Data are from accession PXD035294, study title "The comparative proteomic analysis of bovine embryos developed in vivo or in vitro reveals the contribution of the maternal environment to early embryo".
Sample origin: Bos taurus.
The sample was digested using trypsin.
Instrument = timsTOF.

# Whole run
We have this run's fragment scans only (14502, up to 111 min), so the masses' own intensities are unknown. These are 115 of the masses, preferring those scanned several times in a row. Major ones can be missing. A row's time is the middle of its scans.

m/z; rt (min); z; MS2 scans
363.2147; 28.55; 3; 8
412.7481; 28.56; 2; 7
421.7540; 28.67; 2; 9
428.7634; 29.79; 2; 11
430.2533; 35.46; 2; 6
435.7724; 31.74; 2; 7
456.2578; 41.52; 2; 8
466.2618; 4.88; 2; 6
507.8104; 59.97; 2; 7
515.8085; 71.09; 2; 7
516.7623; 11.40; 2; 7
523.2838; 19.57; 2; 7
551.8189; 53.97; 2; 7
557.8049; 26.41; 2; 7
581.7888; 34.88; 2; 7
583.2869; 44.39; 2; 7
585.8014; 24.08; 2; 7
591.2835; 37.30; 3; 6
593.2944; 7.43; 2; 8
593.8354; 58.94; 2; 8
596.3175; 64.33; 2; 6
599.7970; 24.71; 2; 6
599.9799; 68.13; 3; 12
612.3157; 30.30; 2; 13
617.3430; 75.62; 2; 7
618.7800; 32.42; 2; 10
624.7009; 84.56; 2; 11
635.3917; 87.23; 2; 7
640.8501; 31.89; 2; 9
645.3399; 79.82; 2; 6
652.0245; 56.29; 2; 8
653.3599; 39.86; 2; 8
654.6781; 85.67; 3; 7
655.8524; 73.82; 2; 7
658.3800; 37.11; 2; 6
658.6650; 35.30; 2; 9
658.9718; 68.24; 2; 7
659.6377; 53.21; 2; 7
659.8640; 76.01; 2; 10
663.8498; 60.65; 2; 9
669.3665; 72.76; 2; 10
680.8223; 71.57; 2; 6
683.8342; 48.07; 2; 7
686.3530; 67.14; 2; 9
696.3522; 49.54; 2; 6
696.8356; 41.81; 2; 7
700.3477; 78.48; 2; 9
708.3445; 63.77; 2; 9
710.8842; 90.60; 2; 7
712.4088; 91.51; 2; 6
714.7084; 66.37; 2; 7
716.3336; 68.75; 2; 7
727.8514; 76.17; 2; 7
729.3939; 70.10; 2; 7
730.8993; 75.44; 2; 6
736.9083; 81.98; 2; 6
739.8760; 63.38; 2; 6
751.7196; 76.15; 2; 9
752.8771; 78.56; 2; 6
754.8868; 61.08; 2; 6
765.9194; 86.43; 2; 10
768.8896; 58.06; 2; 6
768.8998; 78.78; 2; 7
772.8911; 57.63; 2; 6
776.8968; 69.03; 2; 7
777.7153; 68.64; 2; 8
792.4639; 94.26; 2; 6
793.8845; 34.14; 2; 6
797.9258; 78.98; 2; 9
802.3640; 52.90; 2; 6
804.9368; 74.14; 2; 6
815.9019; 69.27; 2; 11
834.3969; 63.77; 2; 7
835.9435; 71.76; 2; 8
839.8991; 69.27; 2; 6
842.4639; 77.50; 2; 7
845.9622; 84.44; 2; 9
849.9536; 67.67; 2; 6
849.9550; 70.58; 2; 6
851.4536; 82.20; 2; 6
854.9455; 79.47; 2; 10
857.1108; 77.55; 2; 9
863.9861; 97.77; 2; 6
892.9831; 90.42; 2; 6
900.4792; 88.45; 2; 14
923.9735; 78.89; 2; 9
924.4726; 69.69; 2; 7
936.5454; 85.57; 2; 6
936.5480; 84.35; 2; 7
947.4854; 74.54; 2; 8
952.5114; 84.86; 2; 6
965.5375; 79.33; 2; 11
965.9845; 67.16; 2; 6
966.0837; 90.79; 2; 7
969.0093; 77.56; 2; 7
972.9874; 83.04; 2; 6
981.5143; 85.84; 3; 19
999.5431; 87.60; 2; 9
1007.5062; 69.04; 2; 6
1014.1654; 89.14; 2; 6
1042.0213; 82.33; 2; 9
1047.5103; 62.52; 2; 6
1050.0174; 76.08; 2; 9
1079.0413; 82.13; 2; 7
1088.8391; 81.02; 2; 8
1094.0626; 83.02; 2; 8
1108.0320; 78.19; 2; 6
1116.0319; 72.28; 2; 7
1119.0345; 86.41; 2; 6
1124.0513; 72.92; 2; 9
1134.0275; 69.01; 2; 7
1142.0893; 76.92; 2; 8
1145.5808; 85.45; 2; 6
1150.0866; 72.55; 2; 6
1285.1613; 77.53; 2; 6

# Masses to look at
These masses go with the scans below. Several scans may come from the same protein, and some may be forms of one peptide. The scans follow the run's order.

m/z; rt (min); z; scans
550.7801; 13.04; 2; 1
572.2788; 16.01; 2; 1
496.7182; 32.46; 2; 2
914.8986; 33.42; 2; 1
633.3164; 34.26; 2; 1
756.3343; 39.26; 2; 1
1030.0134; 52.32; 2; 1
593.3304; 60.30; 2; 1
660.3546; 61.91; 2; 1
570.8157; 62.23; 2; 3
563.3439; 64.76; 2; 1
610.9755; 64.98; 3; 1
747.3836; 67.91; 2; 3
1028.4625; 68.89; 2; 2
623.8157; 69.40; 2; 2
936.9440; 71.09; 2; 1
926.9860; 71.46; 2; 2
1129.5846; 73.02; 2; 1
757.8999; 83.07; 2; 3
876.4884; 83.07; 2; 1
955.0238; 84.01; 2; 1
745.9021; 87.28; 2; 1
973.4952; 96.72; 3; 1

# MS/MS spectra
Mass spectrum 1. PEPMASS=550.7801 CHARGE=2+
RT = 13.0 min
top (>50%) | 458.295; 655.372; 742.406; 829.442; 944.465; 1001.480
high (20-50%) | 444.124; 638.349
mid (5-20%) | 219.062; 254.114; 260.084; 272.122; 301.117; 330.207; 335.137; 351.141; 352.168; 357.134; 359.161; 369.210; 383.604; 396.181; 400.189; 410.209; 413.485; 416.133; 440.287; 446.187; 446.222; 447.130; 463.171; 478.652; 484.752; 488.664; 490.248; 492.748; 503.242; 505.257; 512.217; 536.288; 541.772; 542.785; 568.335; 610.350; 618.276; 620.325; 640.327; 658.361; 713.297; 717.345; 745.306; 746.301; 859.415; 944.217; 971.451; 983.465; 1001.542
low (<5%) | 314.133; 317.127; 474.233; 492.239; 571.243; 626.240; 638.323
Assignments: y4 446.222 | y5 +G 503.242 | y6 +D 618.276 | y7 +V 717.345 | y9 +AA 859.415 | b7-NH3 638.323 | p-H2O++ 541.772
Proposed peptide: LQAAVDGPSDK 0.90

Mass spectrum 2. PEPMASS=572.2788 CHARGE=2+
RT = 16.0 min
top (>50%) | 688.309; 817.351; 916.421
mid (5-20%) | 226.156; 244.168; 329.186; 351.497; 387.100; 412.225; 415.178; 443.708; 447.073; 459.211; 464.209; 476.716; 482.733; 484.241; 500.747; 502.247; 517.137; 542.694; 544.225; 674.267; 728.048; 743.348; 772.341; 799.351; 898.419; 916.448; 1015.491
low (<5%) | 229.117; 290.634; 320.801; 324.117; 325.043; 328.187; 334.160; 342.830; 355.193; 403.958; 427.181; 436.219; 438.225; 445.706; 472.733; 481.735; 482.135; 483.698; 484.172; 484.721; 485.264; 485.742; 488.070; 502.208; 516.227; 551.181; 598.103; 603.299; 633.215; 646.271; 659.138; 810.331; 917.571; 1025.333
Assignments: y4 502.247 | y6 +DA 688.309 | y7 +E 817.351 | y8 +V 916.421 | y9 +V 1015.491 | y2-H2O 226.156 | y3-H2O 355.193 | y4-H2O 484.241 | y7-H2O 799.351 | y8-H2O 898.419 | b5-H2O 438.225 | int VE 229.117 | int VVE 328.187 | int VEDA 415.178 | int AEEP 427.181
Proposed peptide: GAVVEDAEEPK 0.99

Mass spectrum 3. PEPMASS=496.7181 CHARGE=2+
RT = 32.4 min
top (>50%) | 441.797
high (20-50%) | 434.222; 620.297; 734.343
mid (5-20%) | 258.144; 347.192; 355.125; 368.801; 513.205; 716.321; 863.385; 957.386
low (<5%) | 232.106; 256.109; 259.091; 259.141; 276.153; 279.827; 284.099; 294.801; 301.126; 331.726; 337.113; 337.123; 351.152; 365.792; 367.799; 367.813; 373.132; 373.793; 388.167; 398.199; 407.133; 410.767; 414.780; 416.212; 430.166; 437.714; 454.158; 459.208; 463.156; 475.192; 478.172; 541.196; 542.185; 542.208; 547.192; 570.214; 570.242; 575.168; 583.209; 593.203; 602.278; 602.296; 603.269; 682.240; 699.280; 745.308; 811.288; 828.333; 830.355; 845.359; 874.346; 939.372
Assignments: y2 +EK 276.153 | y5 +GTW 620.297 | y6 +N 734.343 | y7 +E 863.385 | b2 +EE 259.091 | b3 +N 373.132 | y2-H2O 258.144 | y5-H2O 602.296 | y5-NH3 603.269 | b3-H2O 355.125
Proposed peptide: EENGTWEK 0.98

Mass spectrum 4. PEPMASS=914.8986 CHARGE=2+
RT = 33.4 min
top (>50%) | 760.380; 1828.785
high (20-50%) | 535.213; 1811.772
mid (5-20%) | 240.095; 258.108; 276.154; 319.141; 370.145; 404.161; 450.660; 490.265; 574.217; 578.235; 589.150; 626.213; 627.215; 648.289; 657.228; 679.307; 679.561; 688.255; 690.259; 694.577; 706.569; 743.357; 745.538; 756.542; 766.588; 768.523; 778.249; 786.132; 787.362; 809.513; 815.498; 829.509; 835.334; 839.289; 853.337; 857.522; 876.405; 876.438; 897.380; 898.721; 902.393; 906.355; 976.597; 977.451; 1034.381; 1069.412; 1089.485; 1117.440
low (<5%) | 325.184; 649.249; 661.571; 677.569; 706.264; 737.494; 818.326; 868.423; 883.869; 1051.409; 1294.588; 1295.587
Assignments: y2 +EK 276.154 | y7 760.380 | y12 1294.588 | b2 +EQ 258.108 | b4 +YN 535.213 | b7 +GNF 853.337 | b9 +TD 1069.412 | y7-NH3 743.357 | b2-H2O 240.095 | b5-H2O 574.217 | b7-H2O 835.334 | b9-H2O 1051.409 | p 1828.785 | int GNF 319.141 | y12 13C 1295.587
Proposed peptide: EQYNGNFTDPSSVNEK 0.90

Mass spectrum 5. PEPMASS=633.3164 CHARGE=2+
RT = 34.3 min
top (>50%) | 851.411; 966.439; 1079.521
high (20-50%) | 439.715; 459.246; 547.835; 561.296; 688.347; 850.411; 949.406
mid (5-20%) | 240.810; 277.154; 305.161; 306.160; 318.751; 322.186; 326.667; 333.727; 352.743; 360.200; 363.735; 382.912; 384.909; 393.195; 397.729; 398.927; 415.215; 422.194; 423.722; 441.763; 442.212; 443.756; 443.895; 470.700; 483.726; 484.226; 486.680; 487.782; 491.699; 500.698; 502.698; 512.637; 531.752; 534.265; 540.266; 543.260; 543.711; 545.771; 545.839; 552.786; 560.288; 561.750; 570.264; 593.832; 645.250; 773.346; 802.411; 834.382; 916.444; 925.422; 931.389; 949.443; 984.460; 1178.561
Assignments: y2 +FR 322.186 | y3 +H 459.246 | y4 +T 560.288 | y5 +Q 688.347 | y6 +Y 851.411 | y7 +D 966.439 | y7++ 483.726 | y8 +I 1079.521 | y8++ 540.266 | b4 415.215 | y2-NH3 305.161 | y3-NH3 442.212 | y4-NH3 543.260 | y6-NH3 834.382 | y7-NH3 949.406 | y8-NH3++ 531.752
Proposed peptide: SVIDYQTHFR 0.99

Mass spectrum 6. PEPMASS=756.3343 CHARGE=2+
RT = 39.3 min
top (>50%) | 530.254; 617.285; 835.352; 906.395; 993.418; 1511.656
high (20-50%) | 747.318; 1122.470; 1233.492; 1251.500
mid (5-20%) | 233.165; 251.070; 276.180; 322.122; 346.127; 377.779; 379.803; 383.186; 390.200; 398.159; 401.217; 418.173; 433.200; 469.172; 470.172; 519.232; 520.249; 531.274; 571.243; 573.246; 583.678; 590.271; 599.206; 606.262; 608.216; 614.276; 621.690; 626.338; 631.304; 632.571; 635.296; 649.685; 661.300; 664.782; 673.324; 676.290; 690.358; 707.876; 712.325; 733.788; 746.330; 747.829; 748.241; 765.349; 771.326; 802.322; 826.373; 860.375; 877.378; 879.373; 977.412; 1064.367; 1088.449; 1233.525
Assignments: y3 +EER 433.200 | y4 +P 530.254 | y5 +S 617.285 | y7 +SM 835.352 | y7++ 418.173 | y8 +A 906.395 | y9 +S 993.418 | y10 +E 1122.470 | y11 +E 1251.500 | b3 +FLE 390.200 | b4 +E 519.232 | b5 +S 606.262 | y11-H2O 1233.492 | b7-H2O 746.330 | b8-H2O 877.378 | a2 233.165 | p-H2O++ 747.318 | p-NH3++ 747.829 | p 1511.656
Proposed peptide: FLEESASMSPEER 0.99

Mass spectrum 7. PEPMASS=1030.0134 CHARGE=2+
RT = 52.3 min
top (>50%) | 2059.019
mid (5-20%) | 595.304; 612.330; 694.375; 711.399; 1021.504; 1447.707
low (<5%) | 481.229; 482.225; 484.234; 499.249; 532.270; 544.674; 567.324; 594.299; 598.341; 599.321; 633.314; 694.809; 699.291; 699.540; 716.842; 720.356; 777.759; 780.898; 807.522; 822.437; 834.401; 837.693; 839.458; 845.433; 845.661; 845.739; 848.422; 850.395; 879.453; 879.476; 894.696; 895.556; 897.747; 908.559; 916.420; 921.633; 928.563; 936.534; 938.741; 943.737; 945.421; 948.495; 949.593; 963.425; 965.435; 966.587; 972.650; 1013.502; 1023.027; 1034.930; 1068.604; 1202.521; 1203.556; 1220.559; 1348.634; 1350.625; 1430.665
Assignments: y6 633.314 | y7 +S 720.356 | y8 +N 834.401 | y9 +E 963.425 | y9++ 482.225 | y12 +GSL 1220.559 | y13 +Q 1348.634 | y14 +V 1447.707 | y15++ +I 780.898 | b4 499.249 | b5 +I 612.330 | b6 +V 711.399 | b7 +Q 839.458 | y9-H2O 945.421 | y12-NH3 1203.556 | y14-NH3 1430.665 | b5-NH3 595.304 | b6-NH3 694.375 | b7-NH3 822.437 | b8-NH3 879.453 | p-NH3++ 1021.504 | p 2059.019
Proposed peptide: QELQIVQGSLENSAQSEAK 0.90

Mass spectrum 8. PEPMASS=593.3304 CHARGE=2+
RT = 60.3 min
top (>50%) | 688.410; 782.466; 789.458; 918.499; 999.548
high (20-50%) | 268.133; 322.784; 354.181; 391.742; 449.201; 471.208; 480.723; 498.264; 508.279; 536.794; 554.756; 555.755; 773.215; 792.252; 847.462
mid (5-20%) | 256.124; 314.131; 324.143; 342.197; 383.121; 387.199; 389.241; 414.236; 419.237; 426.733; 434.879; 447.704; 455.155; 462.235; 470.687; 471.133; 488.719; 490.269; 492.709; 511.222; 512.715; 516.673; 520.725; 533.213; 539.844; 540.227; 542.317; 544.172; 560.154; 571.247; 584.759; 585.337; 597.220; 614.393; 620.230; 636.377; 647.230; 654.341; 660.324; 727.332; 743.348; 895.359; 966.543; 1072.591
Assignments: y3 +FPR 419.237 | y6 +GVL 688.410 | y7 +T 789.458 | y8 +E 918.499 | y9++ +P 508.279 | y10++ +G 536.794 | b7 654.341
Proposed peptide: LGPETGVLFPR 0.99

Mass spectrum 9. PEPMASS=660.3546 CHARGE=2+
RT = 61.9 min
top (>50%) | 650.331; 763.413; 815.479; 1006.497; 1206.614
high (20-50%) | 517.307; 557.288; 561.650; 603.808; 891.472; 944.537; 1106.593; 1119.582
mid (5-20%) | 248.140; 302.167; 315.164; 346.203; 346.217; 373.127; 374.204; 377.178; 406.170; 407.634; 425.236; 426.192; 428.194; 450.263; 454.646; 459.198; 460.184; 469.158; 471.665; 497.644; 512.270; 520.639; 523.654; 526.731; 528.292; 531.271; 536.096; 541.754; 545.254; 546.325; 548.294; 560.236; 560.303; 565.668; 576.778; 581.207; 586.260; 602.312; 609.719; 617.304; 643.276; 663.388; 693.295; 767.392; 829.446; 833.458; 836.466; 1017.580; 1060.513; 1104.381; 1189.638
Assignments: y6 650.331 | y7 +I 763.413 | y8 +Q 891.472 | y9 +D 1006.497 | y10 +L 1119.582 | y11 +S 1206.614 | y11++ 603.808 | b5 557.288 | b7-H2O 767.392 | int LST 302.167
Proposed peptide: ISLDQIDSLSTK 0.99

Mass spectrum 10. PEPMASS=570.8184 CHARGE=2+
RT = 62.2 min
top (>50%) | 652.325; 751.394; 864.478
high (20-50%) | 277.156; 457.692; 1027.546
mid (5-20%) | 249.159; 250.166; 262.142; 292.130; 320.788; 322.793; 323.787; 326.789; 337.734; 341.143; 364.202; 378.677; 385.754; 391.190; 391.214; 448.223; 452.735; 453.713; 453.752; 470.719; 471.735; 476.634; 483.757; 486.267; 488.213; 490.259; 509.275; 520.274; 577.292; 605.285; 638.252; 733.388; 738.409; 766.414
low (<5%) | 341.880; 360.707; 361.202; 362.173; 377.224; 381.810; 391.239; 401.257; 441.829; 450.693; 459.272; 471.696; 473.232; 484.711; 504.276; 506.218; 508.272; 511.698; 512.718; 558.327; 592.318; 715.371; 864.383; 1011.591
Assignments: y2 +DK 262.142 | y3 +V 361.202 | y4 +F 508.272 | y6 +GS 652.325 | y7 +V 751.394 | y8 +I 864.478 | y9 +Y 1027.546 | b2 +IY 277.156 | y4-H2O 490.259 | y5-H2O 577.292 | y7-H2O 733.388 | a2 249.159 | int GSF 292.130
Proposed peptide: IYIVGSFVDK 0.99

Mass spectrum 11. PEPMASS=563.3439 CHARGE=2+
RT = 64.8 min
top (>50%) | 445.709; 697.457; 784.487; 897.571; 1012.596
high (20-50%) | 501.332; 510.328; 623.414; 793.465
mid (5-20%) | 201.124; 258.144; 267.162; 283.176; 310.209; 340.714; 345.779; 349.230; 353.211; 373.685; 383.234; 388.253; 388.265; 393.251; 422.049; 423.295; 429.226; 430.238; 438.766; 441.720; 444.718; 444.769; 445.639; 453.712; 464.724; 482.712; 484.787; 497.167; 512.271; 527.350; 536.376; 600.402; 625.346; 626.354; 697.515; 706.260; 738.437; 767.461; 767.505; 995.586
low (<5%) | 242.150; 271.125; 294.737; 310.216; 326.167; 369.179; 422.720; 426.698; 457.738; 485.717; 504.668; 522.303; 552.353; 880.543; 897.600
Assignments: y3 +LQK 388.253 | y4 +L 501.332 | y5 +V 600.402 | y6 +P 697.457 | y6++ 349.230 | y7 +S 784.487 | y8 +I 897.571 | y9 +D 1012.596 | b4 429.226 | b6 +PV 625.346 | b7 +L 738.437 | y2-NH3 258.144 | y6-NH3++ 340.714 | y7-NH3 767.461 | y8-NH3 880.543 | a2 201.124 | int LQ 242.150 | int PVL 310.209 | int PVLL 423.295
Proposed peptide: IDISPVLLQK 0.99

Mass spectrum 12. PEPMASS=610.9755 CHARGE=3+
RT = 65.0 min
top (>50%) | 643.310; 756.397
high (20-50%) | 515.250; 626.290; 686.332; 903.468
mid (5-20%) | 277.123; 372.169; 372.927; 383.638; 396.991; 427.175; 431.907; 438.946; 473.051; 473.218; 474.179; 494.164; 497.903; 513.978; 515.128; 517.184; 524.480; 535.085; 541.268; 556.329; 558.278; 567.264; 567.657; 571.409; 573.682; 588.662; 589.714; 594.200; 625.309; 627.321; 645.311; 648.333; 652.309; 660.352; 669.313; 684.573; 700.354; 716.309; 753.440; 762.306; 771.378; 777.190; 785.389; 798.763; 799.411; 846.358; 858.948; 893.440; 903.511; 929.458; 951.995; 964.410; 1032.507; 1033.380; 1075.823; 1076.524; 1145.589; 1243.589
Assignments: y5 515.250 | y6 +Q 643.310 | y7 +I 756.397 | y8 +F 903.468 | y9 +E 1032.507 | y10 +I 1145.589 | b6 686.332 | b7 +I 799.411 | y6-H2O 625.309 | y6-NH3 626.290 | b6-NH3 669.313 | b14-NH3++ 785.389 | int SQEE 474.179
Proposed peptide: LVSQEEIEFIQRGGPE 0.90

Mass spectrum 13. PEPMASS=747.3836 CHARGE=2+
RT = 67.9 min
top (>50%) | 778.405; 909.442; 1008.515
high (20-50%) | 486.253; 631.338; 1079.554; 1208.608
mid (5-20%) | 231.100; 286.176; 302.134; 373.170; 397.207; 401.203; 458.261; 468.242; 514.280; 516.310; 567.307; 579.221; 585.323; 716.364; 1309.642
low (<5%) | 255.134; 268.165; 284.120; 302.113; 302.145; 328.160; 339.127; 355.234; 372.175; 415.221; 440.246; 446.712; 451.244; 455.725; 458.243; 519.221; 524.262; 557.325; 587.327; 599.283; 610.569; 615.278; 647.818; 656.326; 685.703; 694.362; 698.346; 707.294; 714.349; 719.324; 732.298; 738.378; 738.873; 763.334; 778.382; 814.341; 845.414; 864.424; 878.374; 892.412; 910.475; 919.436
Assignments: y5 516.310 | y6 +D 631.338 | y7 +F 778.405 | y8 +M 909.442 | y9 +V 1008.515 | y10 +A 1079.554 | y11 +E 1208.608 | y12 +T 1309.642 | b3 +ALT 286.176 | b4 +E 415.221 | b5 +A 486.253 | b6 +V 585.323 | b7 +M 716.364 | y8-NH3 892.412 | y8-NH3++ 446.712 | b3-H2O 268.165 | b4-H2O 397.207 | b5-H2O 468.242 | b6-H2O 567.307 | b7-H2O 698.346 | b8-H2O 845.414 | a5 458.261 | a6 557.325 | p-H2O++ 738.378 | p-NH3++ 738.873 | int TEA 302.134 | int TEAV 401.203
Proposed peptide: ALTEAVMFDNAIAK 0.99

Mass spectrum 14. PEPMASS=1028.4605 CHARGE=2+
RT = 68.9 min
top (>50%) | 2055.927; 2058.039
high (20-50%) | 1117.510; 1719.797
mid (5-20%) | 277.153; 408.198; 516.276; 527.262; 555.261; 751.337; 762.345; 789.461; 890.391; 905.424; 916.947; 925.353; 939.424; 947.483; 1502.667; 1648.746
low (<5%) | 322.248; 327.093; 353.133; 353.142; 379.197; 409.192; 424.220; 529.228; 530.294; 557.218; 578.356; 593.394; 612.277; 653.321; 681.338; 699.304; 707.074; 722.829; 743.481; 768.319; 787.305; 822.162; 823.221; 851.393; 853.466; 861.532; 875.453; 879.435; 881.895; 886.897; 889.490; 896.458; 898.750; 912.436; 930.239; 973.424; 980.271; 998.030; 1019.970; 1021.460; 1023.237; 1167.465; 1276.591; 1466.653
Assignments: y5 516.276 | y8 +PEY 905.424 | y10 +PD 1117.510 | y14++ 751.337 | y15 +F 1648.746 | y16++ +M 890.391 | b2 +IY 277.153 | b3 +M 408.198 | b4 +F 555.261 | b8 939.424 | y16-NH3++ 881.895 | p-NH3++ 1019.970 | p 2055.927
Proposed peptide: IYMFPEGTPDPEYPGNTK 0.90

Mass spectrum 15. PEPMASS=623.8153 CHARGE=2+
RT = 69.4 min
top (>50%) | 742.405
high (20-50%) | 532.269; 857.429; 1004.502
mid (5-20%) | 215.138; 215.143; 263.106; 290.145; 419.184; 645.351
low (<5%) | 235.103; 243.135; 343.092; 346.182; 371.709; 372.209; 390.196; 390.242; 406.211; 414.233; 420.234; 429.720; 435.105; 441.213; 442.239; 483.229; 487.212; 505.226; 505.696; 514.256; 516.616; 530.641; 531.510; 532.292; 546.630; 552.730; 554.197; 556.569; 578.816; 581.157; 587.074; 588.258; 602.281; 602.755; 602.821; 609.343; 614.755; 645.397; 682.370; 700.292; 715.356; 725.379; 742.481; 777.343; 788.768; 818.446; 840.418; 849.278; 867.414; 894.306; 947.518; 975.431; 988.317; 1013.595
Assignments: y2 +DR 290.145 | y3 +E 419.184 | y4 +I 532.269 | y5 +I 645.351 | y6 +P 742.405 | y6++ 371.709 | y7 +D 857.429 | y8 +F 1004.502 | b2 +EL 243.135 | b3 +F 390.196 | b4 +D 505.226 | b5 +P 602.281 | b6 +I 715.356 | y4-H2O 514.256 | y6-NH3 725.379 | y7-NH3 840.418 | b4-H2O 487.212 | a2 215.138
Proposed peptide: ELFDPIIEDR 0.99

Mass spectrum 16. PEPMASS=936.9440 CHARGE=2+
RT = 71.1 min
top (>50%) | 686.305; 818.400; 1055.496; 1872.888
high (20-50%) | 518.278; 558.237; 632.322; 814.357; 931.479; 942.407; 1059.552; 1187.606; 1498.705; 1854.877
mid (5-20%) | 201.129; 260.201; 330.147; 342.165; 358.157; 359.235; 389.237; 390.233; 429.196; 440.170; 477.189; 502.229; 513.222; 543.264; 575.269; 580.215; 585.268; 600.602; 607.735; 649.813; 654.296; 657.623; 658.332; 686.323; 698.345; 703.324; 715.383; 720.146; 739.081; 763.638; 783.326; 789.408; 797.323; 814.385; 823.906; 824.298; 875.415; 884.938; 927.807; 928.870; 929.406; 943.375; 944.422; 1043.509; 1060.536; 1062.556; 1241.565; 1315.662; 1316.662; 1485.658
Assignments: y2 +LK 260.201 | y3 +E 389.237 | y4 +E 518.278 | y5 +N 632.322 | y6 +W 818.400 | y7 +L 931.479 | y8 +Q 1059.552 | y9 +Q 1187.606 | y10 +Q 1315.662 | y10++ 658.332 | b3 +DLE 358.157 | b4 +A 429.196 | b5 +E 558.237 | b6 +Q 686.305 | b7 +Q 814.357 | b8 +Q 942.407 | b9 +L 1055.496 | b10 +W 1241.565 | y10-NH3++ 649.813 | y12-NH3 1498.705 | y13-NH3++ 814.385 | b7-NH3 797.323 | p 1872.888 | y10 13C 1316.662
Proposed peptide: DLEAEQQQLWNEELK 0.99

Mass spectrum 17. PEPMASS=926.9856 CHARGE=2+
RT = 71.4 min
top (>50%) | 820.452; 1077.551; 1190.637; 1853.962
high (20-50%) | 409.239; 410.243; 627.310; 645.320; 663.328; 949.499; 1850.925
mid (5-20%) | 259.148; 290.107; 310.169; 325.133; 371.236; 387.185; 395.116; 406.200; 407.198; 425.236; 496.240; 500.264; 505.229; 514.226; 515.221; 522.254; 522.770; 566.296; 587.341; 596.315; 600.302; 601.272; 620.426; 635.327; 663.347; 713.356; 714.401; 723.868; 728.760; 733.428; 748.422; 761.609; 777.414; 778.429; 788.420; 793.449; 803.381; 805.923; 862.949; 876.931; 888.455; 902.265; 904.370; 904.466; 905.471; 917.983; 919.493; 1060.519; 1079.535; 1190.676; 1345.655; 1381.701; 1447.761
Assignments: y2 +YK 310.169 | y3 +V 409.239 | y6 +PQV 733.428 | y7 +S 820.452 | y8 +E 949.499 | y9 +Q 1077.551 | y10 +L 1190.637 | y13 +GSI 1447.761 | y14++ +Y 805.923 | b3 +ELY 406.200 | b6 +GSI 663.328 | b8 +LQ 904.466 | b12 1345.655 | y9-NH3 1060.519 | b6-H2O 645.320 | p-H2O++ 917.983
Proposed peptide: ELYGSILQESPQVVYK 0.99

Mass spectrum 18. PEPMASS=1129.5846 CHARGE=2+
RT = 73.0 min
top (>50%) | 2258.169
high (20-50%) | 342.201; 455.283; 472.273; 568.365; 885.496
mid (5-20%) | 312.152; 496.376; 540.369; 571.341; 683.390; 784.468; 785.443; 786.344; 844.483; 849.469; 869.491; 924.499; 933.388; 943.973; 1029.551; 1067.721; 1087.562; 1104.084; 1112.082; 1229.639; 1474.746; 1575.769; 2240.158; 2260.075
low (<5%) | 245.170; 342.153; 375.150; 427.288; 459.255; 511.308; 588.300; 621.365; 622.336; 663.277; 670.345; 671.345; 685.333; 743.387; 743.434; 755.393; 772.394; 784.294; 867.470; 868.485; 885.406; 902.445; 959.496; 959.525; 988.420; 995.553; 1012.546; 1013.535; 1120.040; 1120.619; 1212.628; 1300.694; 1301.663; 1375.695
Assignments: y4 472.273 | y5 +V 571.341 | y7 +AT 743.434 | y8 +T 844.483 | y12 1229.639 | y15 +TGS 1474.746 | y16 +T 1575.769 | y18++ +ID 902.445 | b3 +IID 342.201 | b4 +I 455.283 | b5 +I 568.365 | b6 +D 683.390 | b8 +TT 885.496 | b10 +GS 1029.551 | y12-NH3 1212.628 | b8-H2O 867.470 | b9-H2O 924.499 | a4 427.288 | p 2258.169 | int DTTG 375.150
Proposed peptide: IIDIIDTTGSGDVNTATVVEPK 0.99

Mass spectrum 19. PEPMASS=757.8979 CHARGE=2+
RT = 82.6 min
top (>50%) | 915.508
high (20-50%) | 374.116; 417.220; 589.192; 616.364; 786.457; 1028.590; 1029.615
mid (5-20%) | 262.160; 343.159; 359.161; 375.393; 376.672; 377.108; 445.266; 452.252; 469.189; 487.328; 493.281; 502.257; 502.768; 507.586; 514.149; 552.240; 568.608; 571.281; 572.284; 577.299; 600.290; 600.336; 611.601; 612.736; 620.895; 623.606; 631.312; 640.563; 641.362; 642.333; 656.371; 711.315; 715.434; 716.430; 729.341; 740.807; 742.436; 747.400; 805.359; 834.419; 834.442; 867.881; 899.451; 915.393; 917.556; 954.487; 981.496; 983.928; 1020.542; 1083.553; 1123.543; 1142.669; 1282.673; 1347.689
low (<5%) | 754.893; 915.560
Assignments: y4 487.328 | y5 +E 616.364 | y6 +V 715.434 | y7 +A 786.457 | y8 +E 915.508 | y9 +L 1028.590 | b3 +EDE 374.116 | b5 +IL 600.290 | b6 +E 729.341 | b8 +AV 899.451 | b4-H2O 469.189 | b6-H2O 711.315 | b10-H2O 1123.543
Proposed peptide: EDEILEAVEIINK 0.99

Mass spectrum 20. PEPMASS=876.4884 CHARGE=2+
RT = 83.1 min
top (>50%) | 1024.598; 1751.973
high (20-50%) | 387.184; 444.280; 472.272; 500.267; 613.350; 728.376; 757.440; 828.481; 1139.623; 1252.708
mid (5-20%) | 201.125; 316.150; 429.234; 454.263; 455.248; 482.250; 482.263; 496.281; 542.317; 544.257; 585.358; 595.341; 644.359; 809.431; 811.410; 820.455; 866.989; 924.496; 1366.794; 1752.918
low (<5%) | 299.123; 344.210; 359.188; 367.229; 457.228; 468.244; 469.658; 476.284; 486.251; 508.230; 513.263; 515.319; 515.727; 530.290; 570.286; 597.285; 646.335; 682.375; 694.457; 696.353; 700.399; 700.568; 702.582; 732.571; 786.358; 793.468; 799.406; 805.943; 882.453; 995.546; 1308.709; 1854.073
Assignments: y4 444.280 | y5 +A 515.319 | y6 +E 644.359 | y7 +L 757.440 | y8 +A 828.481 | y10 +PV 1024.598 | y11 +D 1139.623 | y12 +I 1252.708 | b4 387.184 | b5 +L 500.267 | b6 +I 613.350 | b7 +D 728.376 | b9 +PV 924.496 | b10 +A 995.546 | b13 +LEA 1308.709 | b5-H2O 482.263 | b6-H2O 595.341 | a4 359.188 | a5 472.272 | a6 585.358 | p 1751.973 | int SDL 316.150 | int SDLI 429.234 | int DLID 457.228
Proposed peptide: LASDLIDPVALEAPLSK 0.99

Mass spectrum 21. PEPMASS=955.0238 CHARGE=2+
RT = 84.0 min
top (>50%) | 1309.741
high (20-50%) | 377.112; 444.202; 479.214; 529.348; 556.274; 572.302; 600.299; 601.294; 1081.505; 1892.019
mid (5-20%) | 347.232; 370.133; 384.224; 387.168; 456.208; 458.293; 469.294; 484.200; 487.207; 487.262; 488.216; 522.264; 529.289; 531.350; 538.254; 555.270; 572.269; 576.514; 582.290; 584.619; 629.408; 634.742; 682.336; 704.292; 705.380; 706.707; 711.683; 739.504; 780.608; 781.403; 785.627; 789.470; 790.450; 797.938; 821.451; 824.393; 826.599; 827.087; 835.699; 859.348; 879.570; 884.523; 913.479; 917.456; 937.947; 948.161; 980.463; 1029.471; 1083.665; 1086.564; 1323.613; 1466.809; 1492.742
Assignments: y5 529.348 | y10 1083.665 | y12 +PE 1309.741 | y15++ +NGV 790.450 | b4 444.202 | b6 +GV 600.299 | y9-H2O++ 469.294 | b5-NH3 484.200 | b6-H2O 582.290 | a6 572.302
Proposed peptide: LSENGVPEQDVLVAIGLR 0.90

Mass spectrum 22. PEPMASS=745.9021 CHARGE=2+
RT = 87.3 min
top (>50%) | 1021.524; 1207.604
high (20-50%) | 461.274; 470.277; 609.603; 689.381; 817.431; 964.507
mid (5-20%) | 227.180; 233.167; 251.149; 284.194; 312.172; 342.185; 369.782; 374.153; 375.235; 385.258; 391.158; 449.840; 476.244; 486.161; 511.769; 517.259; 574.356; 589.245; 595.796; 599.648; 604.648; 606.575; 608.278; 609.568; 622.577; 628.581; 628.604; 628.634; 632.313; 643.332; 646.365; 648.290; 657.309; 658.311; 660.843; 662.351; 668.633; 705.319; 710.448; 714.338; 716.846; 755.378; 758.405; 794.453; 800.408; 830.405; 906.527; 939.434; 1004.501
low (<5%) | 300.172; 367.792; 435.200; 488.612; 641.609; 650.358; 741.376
Assignments: y4 461.274 | y5 +L 574.356 | y6 +D 689.381 | y7 +Q 817.431 | y8 +F 964.507 | y9 +G 1021.524 | y10 +W 1207.604 | y11++ +L 660.843 | b3 +GLL 284.194 | b4 +W 470.277 | y7-NH3 800.408 | y9-NH3 1004.501 | y10-NH3++ 595.796 | int FQD 391.158
Proposed peptide: GLLWGFQDLSLNK 0.99

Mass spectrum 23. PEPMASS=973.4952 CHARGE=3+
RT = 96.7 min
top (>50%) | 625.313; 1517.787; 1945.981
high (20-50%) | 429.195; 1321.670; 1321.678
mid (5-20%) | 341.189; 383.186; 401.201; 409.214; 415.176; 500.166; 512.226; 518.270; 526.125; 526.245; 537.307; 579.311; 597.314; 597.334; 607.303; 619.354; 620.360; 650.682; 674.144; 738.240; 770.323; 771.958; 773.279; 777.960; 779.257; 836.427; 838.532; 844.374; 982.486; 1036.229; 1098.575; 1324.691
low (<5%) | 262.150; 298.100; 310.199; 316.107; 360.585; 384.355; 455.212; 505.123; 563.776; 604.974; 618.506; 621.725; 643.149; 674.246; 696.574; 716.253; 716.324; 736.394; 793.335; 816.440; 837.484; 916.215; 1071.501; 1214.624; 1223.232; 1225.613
Assignments: no assignments
Proposed peptide: unidentified

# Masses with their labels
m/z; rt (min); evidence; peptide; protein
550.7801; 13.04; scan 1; LQAAVDGPSDK; BCAP31
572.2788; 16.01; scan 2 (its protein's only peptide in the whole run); GAVVEDAEEPK; APEX1 (rests on one peptide)
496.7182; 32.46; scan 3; EENGTWEK; SEC13
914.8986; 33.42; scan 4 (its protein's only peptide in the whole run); EQYNGNFTDPSSVNEK; VMP1 (rests on one peptide)
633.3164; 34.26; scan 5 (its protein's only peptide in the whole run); SVIDYQTHFR; TMED7 (rests on one peptide)
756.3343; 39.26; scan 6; FLEESASMSPEER; UCHL3
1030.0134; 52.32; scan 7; QELQIVQGSLENSAQSEAK; HIP1
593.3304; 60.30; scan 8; LGPETGVLFPR; MARS2
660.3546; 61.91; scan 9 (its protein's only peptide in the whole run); ISLDQIDSLSTK; PRIM2 (rests on one peptide)
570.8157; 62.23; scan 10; IYIVGSFVDK; TRMT10C
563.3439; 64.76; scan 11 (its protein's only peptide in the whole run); IDISPVLLQK; MRE11 (rests on one peptide)
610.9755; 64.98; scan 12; LVSQEEIEFIQRGGPE; KGD4
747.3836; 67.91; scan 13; ALTEAVMFDNAIAK; alkaline phosphatase (E1BJE3)
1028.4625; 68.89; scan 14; IYMFPEGTPDPEYPGNTK; alkaline phosphatase (E1BJE3)
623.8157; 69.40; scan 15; ELFDPIIEDR; CKB
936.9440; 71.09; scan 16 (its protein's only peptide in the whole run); DLEAEQQQLWNEELK; NDC80 (rests on one peptide)
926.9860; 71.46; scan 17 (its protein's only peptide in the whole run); ELYGSILQESPQVVYK; TAMM41 (rests on one peptide)
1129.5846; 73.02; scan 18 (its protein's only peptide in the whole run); IIDIIDTTGSGDVNTATVVEPK; TPP2 (rests on one peptide)
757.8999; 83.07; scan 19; EDEILEAVEIINK; OAT
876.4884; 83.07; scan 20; LASDLIDPVALEAPLSK; RIF1
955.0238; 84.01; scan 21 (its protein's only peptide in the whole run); LSENGVPEQDVLVAIGLR; HAPLN3 (rests on one peptide)
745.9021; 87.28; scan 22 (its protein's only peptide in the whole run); GLLWGFQDLSLNK; LPCAT3 (rests on one peptide)
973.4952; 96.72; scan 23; unknown; -

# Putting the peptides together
- Scans 13 and 14: 2 peptides of alkaline phosphatase (LOC516378, E1BJE3). These scans cover residues 224-241 and 346-359 of its 530 residues.